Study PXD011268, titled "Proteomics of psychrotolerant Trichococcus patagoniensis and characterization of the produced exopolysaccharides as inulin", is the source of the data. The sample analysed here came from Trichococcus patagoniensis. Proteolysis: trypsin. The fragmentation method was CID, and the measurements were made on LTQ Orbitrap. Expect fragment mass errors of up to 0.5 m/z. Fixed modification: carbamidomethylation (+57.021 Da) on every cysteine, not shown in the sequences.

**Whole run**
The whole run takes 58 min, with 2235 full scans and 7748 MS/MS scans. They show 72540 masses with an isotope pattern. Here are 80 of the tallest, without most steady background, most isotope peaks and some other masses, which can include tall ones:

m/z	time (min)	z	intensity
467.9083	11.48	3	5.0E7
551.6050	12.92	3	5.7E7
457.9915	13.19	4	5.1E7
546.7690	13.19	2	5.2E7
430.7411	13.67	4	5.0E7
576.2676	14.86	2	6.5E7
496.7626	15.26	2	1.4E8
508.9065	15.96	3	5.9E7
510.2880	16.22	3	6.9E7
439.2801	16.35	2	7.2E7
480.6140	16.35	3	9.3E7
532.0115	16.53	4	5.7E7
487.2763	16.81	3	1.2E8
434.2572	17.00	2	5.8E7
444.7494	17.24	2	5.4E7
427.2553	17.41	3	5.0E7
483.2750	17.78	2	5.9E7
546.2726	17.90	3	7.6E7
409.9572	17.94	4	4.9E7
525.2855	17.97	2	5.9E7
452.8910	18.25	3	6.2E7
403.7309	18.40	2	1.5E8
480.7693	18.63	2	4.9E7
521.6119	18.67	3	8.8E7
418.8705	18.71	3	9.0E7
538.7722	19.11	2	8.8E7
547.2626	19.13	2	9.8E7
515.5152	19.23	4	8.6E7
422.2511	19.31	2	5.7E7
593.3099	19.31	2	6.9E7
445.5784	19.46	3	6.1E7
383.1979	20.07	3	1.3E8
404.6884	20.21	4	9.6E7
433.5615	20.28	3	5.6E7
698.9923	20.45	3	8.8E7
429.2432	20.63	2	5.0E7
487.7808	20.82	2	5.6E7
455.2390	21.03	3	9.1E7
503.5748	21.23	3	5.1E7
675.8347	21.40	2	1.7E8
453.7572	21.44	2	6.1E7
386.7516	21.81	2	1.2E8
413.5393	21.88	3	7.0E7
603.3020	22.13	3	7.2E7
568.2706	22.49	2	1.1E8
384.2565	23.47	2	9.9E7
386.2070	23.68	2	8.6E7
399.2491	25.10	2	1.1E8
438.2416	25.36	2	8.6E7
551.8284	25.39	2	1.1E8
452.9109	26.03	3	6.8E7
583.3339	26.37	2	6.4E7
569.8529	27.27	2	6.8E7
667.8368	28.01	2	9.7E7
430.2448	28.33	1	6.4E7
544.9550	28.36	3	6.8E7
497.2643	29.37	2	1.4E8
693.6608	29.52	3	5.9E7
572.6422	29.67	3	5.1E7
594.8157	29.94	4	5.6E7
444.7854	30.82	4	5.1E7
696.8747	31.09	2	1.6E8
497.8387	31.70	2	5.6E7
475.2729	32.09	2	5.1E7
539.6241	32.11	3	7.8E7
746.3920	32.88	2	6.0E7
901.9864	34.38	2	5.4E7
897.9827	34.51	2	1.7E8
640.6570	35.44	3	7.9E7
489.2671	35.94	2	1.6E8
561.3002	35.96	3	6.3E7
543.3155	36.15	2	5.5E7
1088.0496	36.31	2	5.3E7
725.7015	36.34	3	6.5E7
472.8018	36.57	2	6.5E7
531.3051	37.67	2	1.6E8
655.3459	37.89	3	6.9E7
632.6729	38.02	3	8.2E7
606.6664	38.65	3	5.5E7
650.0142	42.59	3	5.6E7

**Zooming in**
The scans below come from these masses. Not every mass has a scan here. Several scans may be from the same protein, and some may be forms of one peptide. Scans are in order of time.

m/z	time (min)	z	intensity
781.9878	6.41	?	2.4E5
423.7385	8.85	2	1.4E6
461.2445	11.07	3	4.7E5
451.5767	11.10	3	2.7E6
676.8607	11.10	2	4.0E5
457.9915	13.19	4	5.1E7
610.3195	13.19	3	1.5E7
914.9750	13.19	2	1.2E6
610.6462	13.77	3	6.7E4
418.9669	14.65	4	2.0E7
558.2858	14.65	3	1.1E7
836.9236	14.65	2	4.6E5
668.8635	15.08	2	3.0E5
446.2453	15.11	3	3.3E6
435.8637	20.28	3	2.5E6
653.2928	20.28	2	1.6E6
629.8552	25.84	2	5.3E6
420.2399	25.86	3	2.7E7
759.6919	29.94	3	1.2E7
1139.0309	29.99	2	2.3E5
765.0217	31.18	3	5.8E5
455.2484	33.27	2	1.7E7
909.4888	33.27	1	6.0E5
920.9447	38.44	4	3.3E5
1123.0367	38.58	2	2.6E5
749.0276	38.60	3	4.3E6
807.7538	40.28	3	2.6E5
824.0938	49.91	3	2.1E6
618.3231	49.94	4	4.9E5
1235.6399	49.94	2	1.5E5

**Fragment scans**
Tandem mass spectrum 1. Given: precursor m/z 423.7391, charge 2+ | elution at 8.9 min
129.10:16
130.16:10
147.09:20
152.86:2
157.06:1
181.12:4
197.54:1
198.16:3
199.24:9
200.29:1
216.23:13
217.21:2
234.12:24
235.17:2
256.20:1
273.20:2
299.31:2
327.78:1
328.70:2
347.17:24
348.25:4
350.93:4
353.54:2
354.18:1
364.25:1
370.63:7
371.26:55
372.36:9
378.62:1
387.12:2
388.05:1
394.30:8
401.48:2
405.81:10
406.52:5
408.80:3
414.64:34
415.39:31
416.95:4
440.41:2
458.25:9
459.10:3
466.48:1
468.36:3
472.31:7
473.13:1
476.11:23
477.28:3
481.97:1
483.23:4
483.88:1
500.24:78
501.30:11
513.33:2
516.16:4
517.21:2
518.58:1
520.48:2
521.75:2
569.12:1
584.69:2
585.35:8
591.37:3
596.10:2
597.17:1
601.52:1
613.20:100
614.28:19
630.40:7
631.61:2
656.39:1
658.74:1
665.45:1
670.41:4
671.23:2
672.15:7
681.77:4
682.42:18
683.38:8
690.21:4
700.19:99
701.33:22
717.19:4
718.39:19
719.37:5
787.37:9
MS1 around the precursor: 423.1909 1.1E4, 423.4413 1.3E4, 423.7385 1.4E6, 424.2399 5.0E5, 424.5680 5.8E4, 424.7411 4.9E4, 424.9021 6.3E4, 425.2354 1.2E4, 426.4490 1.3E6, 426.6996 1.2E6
Candidate sequences: {"RVDELSK": 0.99}
Source protein: DEAD-box ATP-dependent RNA helicase CshA (cshA, A0A2T5IF61)
Assigned peaks:
m/z 147.09: y1
m/z 234.12: y2
m/z 347.17: y3
m/z 476.11: y4
m/z 591.37: y5
m/z 690.21: y6
m/z 371.26: b3
m/z 500.24: b4
m/z 613.20: b5
m/z 700.19: b6
m/z 216.23: y2-H2O
m/z 458.25: y4-H2O
m/z 483.23: b4-NH3
m/z 682.42: b6-H2O
m/z 129.10: a1 or y1-H2O
m/z 414.64: precursor-H2O²⁺
m/z 372.36: b3 13C
m/z 459.10: y4-H2O 13C
m/z 477.28: y4 13C
m/z 501.30: b4 13C
m/z 614.28: b5 13C
m/z 701.33: b6 13C

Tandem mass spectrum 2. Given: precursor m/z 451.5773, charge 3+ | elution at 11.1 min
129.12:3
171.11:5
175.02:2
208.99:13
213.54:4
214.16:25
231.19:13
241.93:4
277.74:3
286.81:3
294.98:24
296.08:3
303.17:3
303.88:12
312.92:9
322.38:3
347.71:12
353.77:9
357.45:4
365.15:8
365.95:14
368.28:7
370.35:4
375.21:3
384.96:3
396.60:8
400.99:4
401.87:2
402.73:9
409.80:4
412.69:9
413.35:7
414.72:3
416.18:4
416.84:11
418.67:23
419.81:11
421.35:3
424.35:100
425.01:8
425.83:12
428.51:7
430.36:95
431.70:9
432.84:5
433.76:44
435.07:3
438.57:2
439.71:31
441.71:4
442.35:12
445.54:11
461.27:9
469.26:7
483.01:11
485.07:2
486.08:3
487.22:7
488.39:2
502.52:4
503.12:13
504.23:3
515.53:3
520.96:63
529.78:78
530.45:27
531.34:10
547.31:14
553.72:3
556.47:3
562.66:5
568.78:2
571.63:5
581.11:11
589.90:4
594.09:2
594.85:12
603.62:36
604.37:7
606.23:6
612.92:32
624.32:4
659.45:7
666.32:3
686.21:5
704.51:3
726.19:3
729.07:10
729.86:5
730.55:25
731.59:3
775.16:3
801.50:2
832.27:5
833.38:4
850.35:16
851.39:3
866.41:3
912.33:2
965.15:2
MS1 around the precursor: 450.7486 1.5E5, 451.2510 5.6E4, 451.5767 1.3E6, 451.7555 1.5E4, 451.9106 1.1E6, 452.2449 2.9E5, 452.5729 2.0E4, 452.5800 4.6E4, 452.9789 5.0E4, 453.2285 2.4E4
Candidate sequences: {"FM[+15.9949]HAPEHVKIK": 0.99}
Source protein: DEAD-box ATP-dependent RNA helicase CshA (cshA, A0A2T5IF61)
Assigned peaks:
m/z 487.22: y4
m/z 624.32: y5
m/z 312.92: y5²⁺
m/z 208.99: y5³⁺
m/z 850.35: y7
m/z 425.83: y7²⁺
m/z 461.27: y8²⁺
m/z 529.78: y9²⁺
m/z 353.77: y9³⁺
m/z 294.98: b2
m/z 503.12: b4
m/z 729.07: b6
m/z 866.41: b7
m/z 433.76: b7²⁺
m/z 483.01: b8²⁺
m/z 547.31: b9²⁺
m/z 416.84: y7-H2O²⁺
m/z 402.73: y10³⁺ or b10³⁺
m/z 603.62: b10²⁺ or y10²⁺
m/z 445.54: precursor-H2O³⁺
m/z 488.39: y4 13C
m/z 504.23: b4 13C
m/z 851.39: y7 13C

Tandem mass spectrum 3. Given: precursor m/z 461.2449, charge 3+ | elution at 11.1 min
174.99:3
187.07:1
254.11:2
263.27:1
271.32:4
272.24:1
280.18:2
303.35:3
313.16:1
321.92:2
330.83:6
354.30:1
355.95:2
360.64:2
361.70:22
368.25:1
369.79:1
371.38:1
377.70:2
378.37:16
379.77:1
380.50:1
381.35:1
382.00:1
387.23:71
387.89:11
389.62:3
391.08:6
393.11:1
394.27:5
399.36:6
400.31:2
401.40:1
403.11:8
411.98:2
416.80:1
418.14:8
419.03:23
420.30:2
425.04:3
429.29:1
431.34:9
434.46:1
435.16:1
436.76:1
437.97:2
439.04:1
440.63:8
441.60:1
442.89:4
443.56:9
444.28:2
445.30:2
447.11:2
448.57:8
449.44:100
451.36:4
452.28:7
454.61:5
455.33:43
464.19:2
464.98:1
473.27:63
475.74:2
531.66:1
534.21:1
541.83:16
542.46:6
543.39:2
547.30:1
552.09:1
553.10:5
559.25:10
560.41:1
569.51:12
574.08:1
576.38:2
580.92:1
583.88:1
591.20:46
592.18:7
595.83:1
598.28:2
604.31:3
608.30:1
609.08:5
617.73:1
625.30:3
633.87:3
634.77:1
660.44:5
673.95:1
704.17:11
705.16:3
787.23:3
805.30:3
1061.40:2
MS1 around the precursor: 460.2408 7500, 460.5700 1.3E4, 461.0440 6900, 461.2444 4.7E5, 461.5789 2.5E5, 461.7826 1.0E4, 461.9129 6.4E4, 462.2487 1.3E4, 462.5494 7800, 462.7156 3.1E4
Candidate sequences: {"EGIHGDLTQQKR": 0.99}
Source protein: DEAD-box ATP-dependent RNA helicase CshA (cshA, A0A2T5IF61)
Assigned peaks:
m/z 174.99: y1
m/z 303.35: y2
m/z 431.34: y3
m/z 559.25: y4
m/z 660.44: y5
m/z 330.83: y5²⁺
m/z 387.23: y6²⁺
m/z 473.27: y8²⁺
m/z 541.83: y9²⁺
m/z 598.28: y10²⁺
m/z 609.08: b6
m/z 604.31: b11²⁺
m/z 378.37: y6-H2O²⁺
m/z 419.03: b4-H2O
m/z 591.20: b6-H2O
m/z 361.70: b7²⁺ or y9³⁺
m/z 403.11: b8-H2O²⁺ or b11³⁺
m/z 455.33: precursor-H2O³⁺
m/z 560.41: y4 13C
m/z 592.18: b6-H2O 13C

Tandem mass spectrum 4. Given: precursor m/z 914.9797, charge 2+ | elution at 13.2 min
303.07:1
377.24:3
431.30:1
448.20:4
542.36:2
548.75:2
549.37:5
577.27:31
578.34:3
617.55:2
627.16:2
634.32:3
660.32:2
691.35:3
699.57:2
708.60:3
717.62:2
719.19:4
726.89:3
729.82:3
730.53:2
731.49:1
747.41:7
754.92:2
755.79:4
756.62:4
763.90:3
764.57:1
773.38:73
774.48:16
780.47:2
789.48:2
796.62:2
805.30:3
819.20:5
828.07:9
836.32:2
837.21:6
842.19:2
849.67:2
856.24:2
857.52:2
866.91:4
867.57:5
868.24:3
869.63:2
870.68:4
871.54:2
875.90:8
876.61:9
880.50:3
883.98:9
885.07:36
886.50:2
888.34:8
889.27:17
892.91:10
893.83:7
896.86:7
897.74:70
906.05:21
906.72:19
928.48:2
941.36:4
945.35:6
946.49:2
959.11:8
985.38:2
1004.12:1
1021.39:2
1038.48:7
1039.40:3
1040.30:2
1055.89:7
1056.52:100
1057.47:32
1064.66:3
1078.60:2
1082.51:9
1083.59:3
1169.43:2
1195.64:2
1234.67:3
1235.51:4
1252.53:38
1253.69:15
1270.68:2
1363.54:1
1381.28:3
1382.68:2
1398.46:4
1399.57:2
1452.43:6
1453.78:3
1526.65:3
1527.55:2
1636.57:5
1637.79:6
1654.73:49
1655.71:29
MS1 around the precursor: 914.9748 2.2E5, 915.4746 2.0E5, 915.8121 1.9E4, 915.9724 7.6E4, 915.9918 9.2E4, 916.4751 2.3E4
Relative to scan 3, the neutral mass is about 447.23 Da heavier. The peaks in common include scan 3's y5. Shifted by that mass, divided by the ion's charge: that scan's b6 to 1056.52 (b10 here), b11²⁺ to 828.07 (b15²⁺ here).
Candidate sequences: {"GYRAEGIHGDLTQQKR": 0.99}
Source protein: DEAD-box ATP-dependent RNA helicase CshA (cshA, A0A2T5IF61)
Assigned peaks:
m/z 660.32: y5
m/z 773.38: y6
m/z 888.34: y7
m/z 945.35: y8
m/z 1082.51: y9
m/z 1252.53: y11
m/z 726.89: y13²⁺
m/z 377.24: b3
m/z 448.20: b4
m/z 577.27: b5
m/z 634.32: b6
m/z 747.41: b7
m/z 941.36: b9
m/z 1056.52: b10
m/z 1169.43: b11
m/z 1398.46: b13
m/z 1526.65: b14
m/z 1654.73: b15
m/z 828.07: b15²⁺
m/z 928.48: y8-NH3
m/z 1234.67: y11-H2O
m/z 1235.51: y11-NH3
m/z 1038.48: b10-H2O
m/z 1637.79: b15-NH3
m/z 719.19: a7
m/z 906.05: precursor-H2O²⁺
m/z 906.72: precursor-NH3²⁺
m/z 578.34: b5 13C
m/z 774.48: y6 13C
m/z 946.49: y8 13C
m/z 1057.47: b10 13C
m/z 1083.59: y9 13C
m/z 1253.69: y11 13C
m/z 1399.57: b13 13C
m/z 1527.55: b14 13C
m/z 1655.71: b15 13C

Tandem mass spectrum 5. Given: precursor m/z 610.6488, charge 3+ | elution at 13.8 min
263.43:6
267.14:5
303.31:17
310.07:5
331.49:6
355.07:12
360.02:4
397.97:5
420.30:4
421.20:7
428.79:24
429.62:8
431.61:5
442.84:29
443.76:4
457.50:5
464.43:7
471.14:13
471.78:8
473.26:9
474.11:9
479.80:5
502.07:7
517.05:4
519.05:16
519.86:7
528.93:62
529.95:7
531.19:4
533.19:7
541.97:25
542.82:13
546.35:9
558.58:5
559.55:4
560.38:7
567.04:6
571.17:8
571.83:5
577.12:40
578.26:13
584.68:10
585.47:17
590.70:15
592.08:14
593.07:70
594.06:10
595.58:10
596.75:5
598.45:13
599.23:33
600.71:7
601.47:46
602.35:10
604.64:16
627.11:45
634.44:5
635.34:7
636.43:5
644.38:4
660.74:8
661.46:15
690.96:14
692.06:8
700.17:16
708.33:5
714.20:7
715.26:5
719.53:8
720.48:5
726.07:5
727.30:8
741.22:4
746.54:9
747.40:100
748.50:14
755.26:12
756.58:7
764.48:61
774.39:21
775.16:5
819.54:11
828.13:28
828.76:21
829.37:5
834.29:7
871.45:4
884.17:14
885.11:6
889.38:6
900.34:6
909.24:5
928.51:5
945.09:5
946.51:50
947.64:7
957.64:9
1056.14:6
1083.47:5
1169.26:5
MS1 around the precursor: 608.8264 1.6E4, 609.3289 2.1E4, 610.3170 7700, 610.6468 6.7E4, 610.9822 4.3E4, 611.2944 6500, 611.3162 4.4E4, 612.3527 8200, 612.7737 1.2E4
Compared with scan 4, the neutral mass is about 0.98 Da heavier. Recurring here: scan 4's b5, b6, b7 and y13²⁺.
Candidate sequences: {"GYRAEGIHGDLTQ[+0.9840]QKR": 0.50, "GYRAEGIHGDLTQQ[+0.9840]KR": 0.45}
Same sequence; the site is what is uncertain.
Source protein: DEAD-box ATP-dependent RNA helicase CshA (cshA, A0A2T5IF61)
Assigned peaks for the leading candidate:
m/z 303.31: y2
m/z 661.46: y5
m/z 774.39: y6
m/z 889.38: y7
m/z 946.51: y8
m/z 474.11: y8²⁺
m/z 1083.47: y9
m/z 599.23: y10²⁺
m/z 727.30: y13²⁺
m/z 577.12: b5
m/z 634.44: b6
m/z 747.40: b7
m/z 442.84: b8²⁺
m/z 471.14: b9²⁺
m/z 528.93: b10²⁺
m/z 585.47: b11²⁺
m/z 764.48: b14²⁺
m/z 828.76: b15²⁺
m/z 871.45: y7-H2O
m/z 819.54: b15-H2O²⁺
m/z 627.11: y11²⁺ or b12-H2O²⁺
m/z 578.26: b5 13C
m/z 748.50: b7 13C
m/z 947.64: y8 13C

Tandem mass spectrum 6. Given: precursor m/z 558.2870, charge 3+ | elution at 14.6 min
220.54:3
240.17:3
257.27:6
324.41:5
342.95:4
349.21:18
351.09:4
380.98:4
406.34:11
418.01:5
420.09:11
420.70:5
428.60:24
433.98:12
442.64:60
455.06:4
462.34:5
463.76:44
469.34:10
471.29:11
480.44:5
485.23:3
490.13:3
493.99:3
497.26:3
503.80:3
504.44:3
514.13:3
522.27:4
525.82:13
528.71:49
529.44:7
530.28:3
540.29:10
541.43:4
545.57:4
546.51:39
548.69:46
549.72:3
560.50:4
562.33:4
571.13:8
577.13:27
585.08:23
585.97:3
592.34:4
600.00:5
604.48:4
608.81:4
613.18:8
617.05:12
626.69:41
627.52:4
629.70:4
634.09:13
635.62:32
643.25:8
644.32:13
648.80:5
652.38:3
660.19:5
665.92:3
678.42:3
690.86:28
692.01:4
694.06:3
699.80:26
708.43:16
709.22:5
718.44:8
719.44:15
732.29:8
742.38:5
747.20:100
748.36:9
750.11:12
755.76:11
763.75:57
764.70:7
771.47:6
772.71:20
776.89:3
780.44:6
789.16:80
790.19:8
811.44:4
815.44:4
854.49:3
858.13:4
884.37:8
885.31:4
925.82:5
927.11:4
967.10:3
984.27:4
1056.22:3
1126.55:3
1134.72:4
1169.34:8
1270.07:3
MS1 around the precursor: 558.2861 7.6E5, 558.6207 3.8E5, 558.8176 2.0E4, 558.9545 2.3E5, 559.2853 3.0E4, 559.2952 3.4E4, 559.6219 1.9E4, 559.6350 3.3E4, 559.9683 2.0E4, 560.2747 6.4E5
Compared with scan 4, the neutral mass is about 156.11 Da lighter. The peaks in common include that scan's b5, b6, b7, b10 and b11. Shifted by that mass, divided by the ion's charge: scan 4's y7 to 732.29 (y6 here), y8 to 789.16 (y7 here), y13²⁺ to 648.80 (y12²⁺ here).
Candidate sequences: {"GYRAEGIHGDLTQQK": 0.99}
Source protein: DEAD-box ATP-dependent RNA helicase CshA (cshA, A0A2T5IF61)
Assigned peaks:
m/z 732.29: y6
m/z 789.16: y7
m/z 463.76: y8²⁺
m/z 548.69: y10²⁺
m/z 613.18: y11²⁺
m/z 648.80: y12²⁺
m/z 577.13: b5
m/z 634.09: b6
m/z 747.20: b7
m/z 884.37: b8
m/z 442.64: b8²⁺
m/z 471.29: b9²⁺
m/z 1056.22: b10
m/z 528.71: b10²⁺
m/z 1169.34: b11
m/z 585.08: b11²⁺
m/z 635.62: b12²⁺
m/z 699.80: b13²⁺
m/z 763.75: b14²⁺
m/z 626.69: b12-H2O²⁺
m/z 690.86: b13-H2O²⁺
m/z 420.09: a4
m/z 617.05: b6-NH3 or y5
m/z 748.36: b7 13C
m/z 790.19: y7 13C
m/z 885.31: b8 13C

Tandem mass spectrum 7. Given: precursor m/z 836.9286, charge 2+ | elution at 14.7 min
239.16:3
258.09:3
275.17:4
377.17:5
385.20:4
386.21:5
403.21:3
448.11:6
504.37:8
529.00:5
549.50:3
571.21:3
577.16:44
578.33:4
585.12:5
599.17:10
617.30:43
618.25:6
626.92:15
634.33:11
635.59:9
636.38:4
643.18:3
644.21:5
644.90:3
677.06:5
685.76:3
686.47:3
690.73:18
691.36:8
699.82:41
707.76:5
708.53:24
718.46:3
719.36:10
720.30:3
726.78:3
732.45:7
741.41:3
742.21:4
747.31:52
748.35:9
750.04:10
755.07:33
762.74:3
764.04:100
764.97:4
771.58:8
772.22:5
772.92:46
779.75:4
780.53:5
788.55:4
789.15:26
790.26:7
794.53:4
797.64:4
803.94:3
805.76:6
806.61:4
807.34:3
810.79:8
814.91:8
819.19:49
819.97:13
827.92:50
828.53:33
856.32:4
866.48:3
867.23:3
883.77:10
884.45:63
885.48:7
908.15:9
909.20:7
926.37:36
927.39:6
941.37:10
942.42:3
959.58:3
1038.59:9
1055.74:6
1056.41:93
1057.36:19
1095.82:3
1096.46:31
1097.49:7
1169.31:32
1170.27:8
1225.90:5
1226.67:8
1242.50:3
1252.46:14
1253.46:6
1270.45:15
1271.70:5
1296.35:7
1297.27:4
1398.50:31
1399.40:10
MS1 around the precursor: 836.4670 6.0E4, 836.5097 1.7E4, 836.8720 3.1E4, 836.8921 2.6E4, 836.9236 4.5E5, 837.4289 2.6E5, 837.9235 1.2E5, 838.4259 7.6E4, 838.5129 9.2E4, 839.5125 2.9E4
The same neutral mass as scan 6, at another charge and at about the same time. Shared peaks include that scan's b5, b6, b7, b8, b10, b13²⁺, b14²⁺ and y7.
Candidate sequences: {"GYRAEGIHGDLTQQK": 0.99}
Source protein: DEAD-box ATP-dependent RNA helicase CshA (cshA, A0A2T5IF61)
Assigned peaks:
m/z 275.17: y2
m/z 403.21: y3
m/z 617.30: y5
m/z 789.15: y7
m/z 926.37: y8
m/z 1096.46: y10
m/z 726.78: y13²⁺
m/z 377.17: b3
m/z 448.11: b4
m/z 577.16: b5
m/z 634.33: b6
m/z 747.31: b7
m/z 884.45: b8
m/z 941.37: b9
m/z 1056.41: b10
m/z 1270.45: b12
m/z 1398.50: b13
m/z 699.82: b13²⁺
m/z 764.04: b14²⁺
m/z 258.09: y2-NH3
m/z 385.20: y3-H2O
m/z 599.17: y5-H2O
m/z 867.23: b8-NH3
m/z 1252.46: b12-H2O
m/z 856.32: a8
m/z 1242.50: a12
m/z 827.92: precursor-H2O²⁺
m/z 578.33: b5 13C
m/z 618.25: y5 13C
m/z 748.35: b7 13C
m/z 790.26: y7 13C
m/z 885.48: b8 13C
m/z 927.39: y8 13C
m/z 942.42: b9 13C
m/z 1057.36: b10 13C
m/z 1097.49: y10 13C
m/z 1399.40: b13 13C

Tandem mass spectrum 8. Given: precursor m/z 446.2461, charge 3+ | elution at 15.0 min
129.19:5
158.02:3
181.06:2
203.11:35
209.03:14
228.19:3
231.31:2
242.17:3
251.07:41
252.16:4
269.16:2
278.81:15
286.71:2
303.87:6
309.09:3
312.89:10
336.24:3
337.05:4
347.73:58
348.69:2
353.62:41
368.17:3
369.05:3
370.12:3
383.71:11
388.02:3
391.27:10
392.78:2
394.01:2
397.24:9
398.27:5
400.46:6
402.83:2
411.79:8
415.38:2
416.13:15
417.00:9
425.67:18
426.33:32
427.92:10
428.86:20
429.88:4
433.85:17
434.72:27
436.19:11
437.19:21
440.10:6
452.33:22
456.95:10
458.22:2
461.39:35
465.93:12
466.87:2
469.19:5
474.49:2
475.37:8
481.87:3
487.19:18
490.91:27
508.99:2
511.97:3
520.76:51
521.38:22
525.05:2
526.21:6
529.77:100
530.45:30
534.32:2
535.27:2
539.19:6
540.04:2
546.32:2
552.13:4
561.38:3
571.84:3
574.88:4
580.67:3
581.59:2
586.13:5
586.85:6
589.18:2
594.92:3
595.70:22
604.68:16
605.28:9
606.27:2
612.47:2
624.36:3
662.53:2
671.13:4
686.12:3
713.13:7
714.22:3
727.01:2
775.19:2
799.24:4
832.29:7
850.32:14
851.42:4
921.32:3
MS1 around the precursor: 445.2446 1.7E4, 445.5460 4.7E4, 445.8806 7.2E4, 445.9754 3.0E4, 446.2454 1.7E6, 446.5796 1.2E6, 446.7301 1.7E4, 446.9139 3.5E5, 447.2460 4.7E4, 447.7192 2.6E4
Against scan 2, this peptide measures about 15.99 Da lighter. Shared peaks include scan 2's y5, y5²⁺, y8²⁺, y9²⁺ and y9³⁺. Moved by the same mass: scan 2's b6 to 713.13.
Candidate sequences: {"FMHAPEHVKIK": 0.99}
Source protein: DEAD-box ATP-dependent RNA helicase CshA (cshA, A0A2T5IF61)
Assigned peaks:
m/z 624.36: y5
m/z 312.89: y5²⁺
m/z 461.39: y8²⁺
m/z 529.77: y9²⁺
m/z 353.62: y9³⁺
m/z 397.24: y10³⁺
m/z 416.13: b3
m/z 713.13: b6
m/z 452.33: y8-H2O²⁺
m/z 520.76: y9-H2O²⁺
m/z 251.07: a2
m/z 209.03: y5³⁺ or b3²⁺
m/z 425.67: y7²⁺ or b7²⁺
m/z 487.19: y4 or b4
m/z 595.70: b10²⁺ or y10²⁺
m/z 850.32: b7 or y7
m/z 714.22: b6 13C

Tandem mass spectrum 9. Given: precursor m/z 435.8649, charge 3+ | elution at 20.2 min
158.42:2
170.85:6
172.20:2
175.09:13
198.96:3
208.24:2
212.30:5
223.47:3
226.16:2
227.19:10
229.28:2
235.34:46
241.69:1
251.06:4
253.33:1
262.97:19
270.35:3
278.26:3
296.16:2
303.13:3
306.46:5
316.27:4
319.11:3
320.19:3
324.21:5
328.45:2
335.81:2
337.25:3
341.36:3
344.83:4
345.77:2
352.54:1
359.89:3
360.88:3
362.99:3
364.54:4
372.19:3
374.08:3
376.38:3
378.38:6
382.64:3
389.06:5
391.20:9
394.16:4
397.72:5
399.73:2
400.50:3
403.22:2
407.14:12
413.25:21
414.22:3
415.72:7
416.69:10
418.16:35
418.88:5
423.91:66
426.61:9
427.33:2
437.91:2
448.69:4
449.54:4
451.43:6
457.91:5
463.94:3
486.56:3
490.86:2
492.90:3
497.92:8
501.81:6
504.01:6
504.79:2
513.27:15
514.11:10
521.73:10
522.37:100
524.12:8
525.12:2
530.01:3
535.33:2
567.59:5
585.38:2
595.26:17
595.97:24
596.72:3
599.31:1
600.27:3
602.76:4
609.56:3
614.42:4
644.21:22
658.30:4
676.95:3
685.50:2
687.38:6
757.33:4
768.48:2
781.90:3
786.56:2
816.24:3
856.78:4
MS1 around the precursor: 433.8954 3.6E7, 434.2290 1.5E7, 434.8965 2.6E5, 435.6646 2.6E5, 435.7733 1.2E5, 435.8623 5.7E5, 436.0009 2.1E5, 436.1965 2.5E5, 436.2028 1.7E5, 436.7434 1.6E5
Candidate sequences: {"DFEKFDTM[+15.9949]TR": 0.99}
Source protein: DEAD-box ATP-dependent RNA helicase CshA (cshA, A0A2T5IF61)
Assigned peaks:
m/z 175.09: y1
m/z 524.12: y4
m/z 522.37: y8²⁺
m/z 595.97: y9²⁺
m/z 262.97: b2
m/z 513.27: y8-H2O²⁺
m/z 525.12: y4 13C

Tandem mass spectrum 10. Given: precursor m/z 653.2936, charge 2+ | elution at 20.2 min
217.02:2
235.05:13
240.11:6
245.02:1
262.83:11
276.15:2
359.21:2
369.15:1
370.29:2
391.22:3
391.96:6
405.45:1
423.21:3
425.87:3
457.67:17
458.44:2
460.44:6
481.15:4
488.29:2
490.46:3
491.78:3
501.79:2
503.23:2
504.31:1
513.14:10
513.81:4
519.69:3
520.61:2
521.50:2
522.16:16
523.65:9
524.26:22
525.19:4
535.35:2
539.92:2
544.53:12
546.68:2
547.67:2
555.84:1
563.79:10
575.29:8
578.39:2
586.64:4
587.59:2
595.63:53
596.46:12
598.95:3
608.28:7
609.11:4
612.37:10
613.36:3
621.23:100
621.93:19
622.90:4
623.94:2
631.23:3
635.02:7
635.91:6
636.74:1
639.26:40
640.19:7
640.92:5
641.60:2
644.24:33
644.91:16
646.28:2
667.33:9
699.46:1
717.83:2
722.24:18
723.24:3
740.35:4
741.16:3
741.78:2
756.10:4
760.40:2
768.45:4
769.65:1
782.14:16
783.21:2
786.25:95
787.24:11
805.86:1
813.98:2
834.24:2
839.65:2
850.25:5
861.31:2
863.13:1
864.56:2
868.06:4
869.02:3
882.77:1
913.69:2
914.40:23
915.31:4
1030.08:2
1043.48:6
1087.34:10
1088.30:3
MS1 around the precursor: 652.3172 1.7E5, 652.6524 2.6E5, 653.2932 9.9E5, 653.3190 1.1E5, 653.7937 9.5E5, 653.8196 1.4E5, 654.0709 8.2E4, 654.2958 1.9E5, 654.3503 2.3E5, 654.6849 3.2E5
Same neutral mass as scan 9, in a different charge state and at about the same time. Shared peaks include scan 9's b2, y4, y8²⁺ and y9²⁺.
Candidate sequences: {"DFEKFDTM[+15.9949]TR": 0.99}
Source protein: DEAD-box ATP-dependent RNA helicase CshA (cshA, A0A2T5IF61)
Assigned peaks:
m/z 276.15: y2
m/z 423.21: y3
m/z 524.26: y4
m/z 639.26: y5
m/z 786.25: y6
m/z 914.40: y7
m/z 457.67: y7²⁺
m/z 1043.48: y8
m/z 522.16: y8²⁺
m/z 595.63: y9²⁺
m/z 262.83: b2
m/z 667.33: b5
m/z 782.14: b6
m/z 235.05: a2
m/z 644.24: precursor-H2O²⁺
m/z 525.19: y4 13C
m/z 640.19: y5 13C
m/z 783.21: b6 13C
m/z 787.24: y6 13C
m/z 915.31: y7 13C

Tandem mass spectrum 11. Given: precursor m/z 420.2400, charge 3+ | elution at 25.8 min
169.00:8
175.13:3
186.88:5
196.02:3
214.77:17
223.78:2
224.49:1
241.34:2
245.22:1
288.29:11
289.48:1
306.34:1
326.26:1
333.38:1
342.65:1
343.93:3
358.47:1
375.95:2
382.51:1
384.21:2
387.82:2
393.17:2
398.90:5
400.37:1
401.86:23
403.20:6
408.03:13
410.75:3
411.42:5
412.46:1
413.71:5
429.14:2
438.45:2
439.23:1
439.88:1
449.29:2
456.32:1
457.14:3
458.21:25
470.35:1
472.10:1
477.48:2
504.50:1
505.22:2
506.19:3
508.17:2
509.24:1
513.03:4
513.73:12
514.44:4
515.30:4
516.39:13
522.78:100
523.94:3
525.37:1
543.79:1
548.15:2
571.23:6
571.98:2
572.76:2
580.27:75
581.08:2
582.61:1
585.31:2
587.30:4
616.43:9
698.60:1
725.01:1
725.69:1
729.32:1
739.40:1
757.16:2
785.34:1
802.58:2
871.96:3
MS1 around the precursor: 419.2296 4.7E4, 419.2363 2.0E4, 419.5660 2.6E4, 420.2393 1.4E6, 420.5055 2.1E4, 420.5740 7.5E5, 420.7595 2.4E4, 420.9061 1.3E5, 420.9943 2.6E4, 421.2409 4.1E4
Candidate sequences: {"VDELSKGLELR": 0.99}
Source protein: DEAD-box ATP-dependent RNA helicase CshA (cshA, A0A2T5IF61)
Assigned peaks:
m/z 175.13: y1
m/z 288.29: y2
m/z 587.30: y5
m/z 401.86: y7²⁺
m/z 458.21: y8²⁺
m/z 522.78: y9²⁺
m/z 580.27: y10²⁺
m/z 214.77: b2
m/z 343.93: b3
m/z 457.14: b4
m/z 513.73: y9-H2O²⁺

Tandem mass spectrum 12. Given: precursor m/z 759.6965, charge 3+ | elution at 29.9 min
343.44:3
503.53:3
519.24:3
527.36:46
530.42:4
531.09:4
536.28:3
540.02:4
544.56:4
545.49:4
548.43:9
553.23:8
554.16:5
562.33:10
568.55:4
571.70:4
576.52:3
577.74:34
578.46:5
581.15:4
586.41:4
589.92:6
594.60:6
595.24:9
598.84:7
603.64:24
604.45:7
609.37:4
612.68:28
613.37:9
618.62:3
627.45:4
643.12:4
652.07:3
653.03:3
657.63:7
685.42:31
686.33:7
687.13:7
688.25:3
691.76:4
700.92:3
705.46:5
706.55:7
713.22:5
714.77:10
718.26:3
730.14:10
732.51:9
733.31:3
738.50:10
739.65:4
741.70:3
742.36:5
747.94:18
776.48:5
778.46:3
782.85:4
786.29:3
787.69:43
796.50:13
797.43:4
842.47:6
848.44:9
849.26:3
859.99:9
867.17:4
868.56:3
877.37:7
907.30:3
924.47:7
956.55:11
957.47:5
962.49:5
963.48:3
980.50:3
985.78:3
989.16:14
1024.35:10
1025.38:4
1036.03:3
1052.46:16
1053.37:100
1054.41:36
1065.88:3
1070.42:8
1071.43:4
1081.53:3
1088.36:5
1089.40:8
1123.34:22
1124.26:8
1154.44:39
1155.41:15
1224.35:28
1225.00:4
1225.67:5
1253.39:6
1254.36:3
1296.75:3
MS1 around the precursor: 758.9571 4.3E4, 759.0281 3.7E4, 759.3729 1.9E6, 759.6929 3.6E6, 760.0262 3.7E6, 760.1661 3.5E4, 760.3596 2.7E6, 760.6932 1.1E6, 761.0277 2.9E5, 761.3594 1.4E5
Candidate sequences: {"AGKEGM[+15.9949]SVTFVTPNEM[+15.9949]DYLR": 0.99}
Source protein: DEAD-box ATP-dependent RNA helicase CshA (cshA, A0A2T5IF61)
Assigned peaks:
m/z 713.22: y5
m/z 956.55: y7
m/z 1053.37: y8
m/z 527.36: y8²⁺
m/z 1154.44: y9
m/z 577.74: y9²⁺
m/z 1253.39: y10
m/z 877.37: b9
m/z 1024.35: b10
m/z 1123.34: b11
m/z 562.33: b11²⁺
m/z 1224.35: b12
m/z 612.68: b12²⁺
m/z 1052.46: b19²⁺
m/z 603.64: b12-H2O²⁺
m/z 957.47: y7 13C
m/z 1025.38: b10 13C
m/z 1054.41: y8 13C
m/z 1124.26: b11 13C
m/z 1155.41: y9 13C
m/z 1254.36: y10 13C

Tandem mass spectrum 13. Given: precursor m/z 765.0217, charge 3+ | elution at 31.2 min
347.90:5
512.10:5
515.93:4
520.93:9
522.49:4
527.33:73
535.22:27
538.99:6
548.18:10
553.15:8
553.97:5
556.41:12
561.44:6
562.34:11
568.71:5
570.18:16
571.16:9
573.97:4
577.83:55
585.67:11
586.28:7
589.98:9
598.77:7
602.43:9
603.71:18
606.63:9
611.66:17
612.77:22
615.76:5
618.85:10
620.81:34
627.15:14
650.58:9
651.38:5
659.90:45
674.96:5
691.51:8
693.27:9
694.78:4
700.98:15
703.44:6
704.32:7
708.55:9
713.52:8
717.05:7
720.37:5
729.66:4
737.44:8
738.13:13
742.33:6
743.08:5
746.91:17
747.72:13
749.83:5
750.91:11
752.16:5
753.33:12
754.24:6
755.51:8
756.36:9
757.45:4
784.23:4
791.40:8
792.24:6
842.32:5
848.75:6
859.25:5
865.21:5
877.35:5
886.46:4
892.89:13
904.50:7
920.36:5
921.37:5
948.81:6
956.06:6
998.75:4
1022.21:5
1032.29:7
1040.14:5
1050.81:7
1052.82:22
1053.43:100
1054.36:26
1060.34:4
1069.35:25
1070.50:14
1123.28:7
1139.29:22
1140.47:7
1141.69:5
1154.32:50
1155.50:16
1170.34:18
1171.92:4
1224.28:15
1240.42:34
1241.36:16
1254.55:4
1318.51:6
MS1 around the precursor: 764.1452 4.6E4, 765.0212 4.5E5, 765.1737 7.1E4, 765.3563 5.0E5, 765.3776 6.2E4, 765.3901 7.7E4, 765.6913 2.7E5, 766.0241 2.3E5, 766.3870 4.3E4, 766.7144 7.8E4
Compared with scan 12, the neutral mass is about 15.98 Da heavier. The peaks in common include scan 12's y8, y8²⁺, y9 and y9²⁺. Shifted by that mass, divided by the ion's charge: scan 12's b11 to 1139.29, b11²⁺ to 570.18, b12 to 1240.42, b12²⁺ to 620.81.
Candidate sequences: {"AGKEGM[+31.9898]SVTFVTPNEM[+15.9949]DYLR": 0.80}
Source protein: DEAD-box ATP-dependent RNA helicase CshA (cshA, A0A2T5IF61), if the peptide is right
Assigned peaks:
m/z 842.32: y6
m/z 1053.43: y8
m/z 527.33: y8²⁺
m/z 1154.32: y9
m/z 577.83: y9²⁺
m/z 627.15: y10²⁺
m/z 700.98: y11²⁺
m/z 693.27: b7
m/z 520.93: b10²⁺
m/z 1139.29: b11
m/z 570.18: b11²⁺
m/z 1240.42: b12
m/z 620.81: b12²⁺
m/z 548.18: y4-H2O
m/z 611.66: b12-H2O²⁺
m/z 1054.36: y8 13C
m/z 1140.47: b11 13C
m/z 1155.50: y9 13C
m/z 1241.36: b12 13C

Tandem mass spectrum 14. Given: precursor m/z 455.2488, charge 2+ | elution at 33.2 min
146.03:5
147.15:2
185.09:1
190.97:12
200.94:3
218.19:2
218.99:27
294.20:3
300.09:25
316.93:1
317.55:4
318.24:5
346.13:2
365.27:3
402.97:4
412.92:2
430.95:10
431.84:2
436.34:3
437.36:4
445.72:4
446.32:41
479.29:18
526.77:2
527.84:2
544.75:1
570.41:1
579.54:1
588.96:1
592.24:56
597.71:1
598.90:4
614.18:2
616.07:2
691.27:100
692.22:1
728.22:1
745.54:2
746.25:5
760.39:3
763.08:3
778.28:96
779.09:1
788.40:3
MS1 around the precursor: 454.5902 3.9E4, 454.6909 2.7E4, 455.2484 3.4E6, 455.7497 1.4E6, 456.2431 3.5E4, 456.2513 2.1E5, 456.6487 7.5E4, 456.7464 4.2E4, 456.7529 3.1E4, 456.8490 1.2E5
Candidate sequences: {"MSVLNAFK": 0.99}
Source protein: DEAD-box ATP-dependent RNA helicase CshA (cshA, A0A2T5IF61)
Assigned peaks:
m/z 294.20: y2
m/z 365.27: y3
m/z 479.29: y4
m/z 592.24: y5
m/z 691.27: y6
m/z 778.28: y7
m/z 218.99: b2
m/z 318.24: b3
m/z 430.95: b4
m/z 760.39: y7-H2O
m/z 200.94: b2-H2O
m/z 300.09: b3-H2O
m/z 746.25: b7-NH3
m/z 190.97: a2
m/z 446.32: precursor-H2O²⁺
m/z 431.84: b4 13C
m/z 692.22: y6 13C
m/z 779.09: y7 13C

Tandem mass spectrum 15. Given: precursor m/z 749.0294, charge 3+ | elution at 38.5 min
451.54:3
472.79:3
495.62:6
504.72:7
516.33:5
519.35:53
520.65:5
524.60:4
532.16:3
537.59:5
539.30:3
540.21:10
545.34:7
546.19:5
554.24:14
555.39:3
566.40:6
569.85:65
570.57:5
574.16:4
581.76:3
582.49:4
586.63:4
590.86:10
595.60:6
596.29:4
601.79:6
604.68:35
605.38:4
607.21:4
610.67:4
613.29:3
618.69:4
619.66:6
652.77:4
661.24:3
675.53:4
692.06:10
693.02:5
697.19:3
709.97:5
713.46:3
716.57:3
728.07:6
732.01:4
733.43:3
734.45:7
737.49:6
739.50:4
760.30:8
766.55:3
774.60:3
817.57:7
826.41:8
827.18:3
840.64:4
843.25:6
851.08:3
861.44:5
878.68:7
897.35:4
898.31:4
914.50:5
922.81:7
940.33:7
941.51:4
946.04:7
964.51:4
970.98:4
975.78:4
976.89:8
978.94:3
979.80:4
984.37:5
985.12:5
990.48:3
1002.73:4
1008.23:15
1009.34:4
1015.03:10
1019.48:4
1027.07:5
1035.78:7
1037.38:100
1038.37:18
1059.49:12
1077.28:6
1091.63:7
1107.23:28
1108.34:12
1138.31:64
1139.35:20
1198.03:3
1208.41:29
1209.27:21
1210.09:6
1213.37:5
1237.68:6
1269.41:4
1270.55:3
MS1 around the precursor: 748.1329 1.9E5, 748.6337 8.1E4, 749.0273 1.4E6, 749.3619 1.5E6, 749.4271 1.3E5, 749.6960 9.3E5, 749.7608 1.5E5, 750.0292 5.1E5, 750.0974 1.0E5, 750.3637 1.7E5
Candidate sequences: {"AGKEGMSVTFVTPNEMDYLR": 0.99}
Source protein: DEAD-box ATP-dependent RNA helicase CshA (cshA, A0A2T5IF61)
Assigned peaks:
m/z 697.19: y5
m/z 940.33: y7
m/z 1037.38: y8
m/z 519.35: y8²⁺
m/z 1138.31: y9
m/z 569.85: y9²⁺
m/z 1059.49: y18²⁺
m/z 574.16: b6
m/z 661.24: b7
m/z 760.30: b8
m/z 1008.23: b10
m/z 1107.23: b11
m/z 554.24: b11²⁺
m/z 1208.41: b12
m/z 604.68: b12²⁺
m/z 941.51: y7 13C
m/z 1009.34: b10 13C
m/z 1038.37: y8 13C
m/z 1108.34: b11 13C
m/z 1139.35: y9 13C
m/z 1209.27: b12 13C

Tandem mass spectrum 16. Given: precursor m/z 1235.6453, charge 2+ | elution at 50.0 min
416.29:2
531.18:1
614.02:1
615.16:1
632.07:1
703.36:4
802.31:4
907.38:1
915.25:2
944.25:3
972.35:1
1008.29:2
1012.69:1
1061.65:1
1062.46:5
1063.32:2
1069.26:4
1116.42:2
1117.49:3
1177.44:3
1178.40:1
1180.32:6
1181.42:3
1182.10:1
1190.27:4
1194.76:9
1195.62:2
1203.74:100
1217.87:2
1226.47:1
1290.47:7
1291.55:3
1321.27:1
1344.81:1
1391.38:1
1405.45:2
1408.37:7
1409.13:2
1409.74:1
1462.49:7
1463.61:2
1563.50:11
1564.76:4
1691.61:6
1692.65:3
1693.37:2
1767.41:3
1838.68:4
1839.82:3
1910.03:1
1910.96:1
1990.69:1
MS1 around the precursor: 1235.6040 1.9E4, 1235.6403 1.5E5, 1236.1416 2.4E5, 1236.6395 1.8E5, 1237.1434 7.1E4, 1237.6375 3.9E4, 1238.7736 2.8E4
Candidate sequences: {"M[+15.9949]SVLNAFKTGDLDFLVATDVAAR": 0.99}
Source protein: DEAD-box ATP-dependent RNA helicase CshA (cshA, A0A2T5IF61)
Assigned peaks:
m/z 802.31: y8
m/z 915.25: y9
m/z 1062.46: y10
m/z 1177.44: y11
m/z 1290.47: y12
m/z 1462.49: y14
m/z 1563.50: y15
m/z 1691.61: y16
m/z 1008.29: b9
m/z 1180.32: b11
m/z 1408.37: b13
m/z 1767.41: b16
m/z 1063.32: y10 13C
m/z 1178.40: y11 13C
m/z 1181.42: b11 13C
m/z 1291.55: y12 13C
m/z 1463.61: y14 13C
m/z 1692.65: y16 13C

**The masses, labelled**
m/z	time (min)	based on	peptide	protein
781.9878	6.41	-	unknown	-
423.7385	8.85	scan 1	RVDELSK	cshA
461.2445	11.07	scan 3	EGIHGDLTQQKR	cshA
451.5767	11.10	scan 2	FM[+15.9949]HAPEHVKIK	cshA
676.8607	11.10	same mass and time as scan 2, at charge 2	FM[+15.9949]HAPEHVKIK	cshA
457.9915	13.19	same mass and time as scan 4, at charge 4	GYRAEGIHGDLTQQKR	cshA
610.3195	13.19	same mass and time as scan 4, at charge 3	GYRAEGIHGDLTQQKR	cshA
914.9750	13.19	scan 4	GYRAEGIHGDLTQQKR	cshA
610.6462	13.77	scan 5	GYRAEGIHGDLTQ[+0.9840]QKR (site uncertain)	cshA
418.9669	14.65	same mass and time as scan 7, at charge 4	GYRAEGIHGDLTQQK	cshA
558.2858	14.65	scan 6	GYRAEGIHGDLTQQK	cshA
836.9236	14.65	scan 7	GYRAEGIHGDLTQQK	cshA
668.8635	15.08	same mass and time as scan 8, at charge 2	FMHAPEHVKIK	cshA
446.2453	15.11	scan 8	FMHAPEHVKIK	cshA
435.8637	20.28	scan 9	DFEKFDTM[+15.9949]TR	cshA
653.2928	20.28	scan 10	DFEKFDTM[+15.9949]TR	cshA
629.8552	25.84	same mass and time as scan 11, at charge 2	VDELSKGLELR	cshA
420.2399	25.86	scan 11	VDELSKGLELR	cshA
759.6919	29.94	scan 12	AGKEGM[+15.9949]SVTFVTPNEM[+15.9949]DYLR	cshA
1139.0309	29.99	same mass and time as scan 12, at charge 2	AGKEGM[+15.9949]SVTFVTPNEM[+15.9949]DYLR	cshA
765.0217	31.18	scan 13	AGKEGM[+31.9898]SVTFVTPNEM[+15.9949]DYLR (uncertain)	cshA, if the peptide is right
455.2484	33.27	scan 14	MSVLNAFK	cshA
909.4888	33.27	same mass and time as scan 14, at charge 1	MSVLNAFK	cshA
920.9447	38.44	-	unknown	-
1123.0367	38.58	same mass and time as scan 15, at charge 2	AGKEGMSVTFVTPNEMDYLR	cshA
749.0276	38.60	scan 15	AGKEGMSVTFVTPNEMDYLR	cshA
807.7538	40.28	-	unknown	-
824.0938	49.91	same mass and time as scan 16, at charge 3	M[+15.9949]SVLNAFKTGDLDFLVATDVAAR	cshA
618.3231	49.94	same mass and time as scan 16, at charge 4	M[+15.9949]SVLNAFKTGDLDFLVATDVAAR	cshA
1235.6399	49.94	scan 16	M[+15.9949]SVLNAFKTGDLDFLVATDVAAR	cshA

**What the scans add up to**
- Scans 1, 2, 3, 4, 5, 6, 7, 8, 9, 10, 11, 12, 14, 15 and 16: 10 peptides of DEAD-box ATP-dependent RNA helicase CshA (cshA, A0A2T5IF61). These scans cover residues 195-205, 223-232, 251-301 and 333-352 of its 524 residues. Scan 13 may belong here too.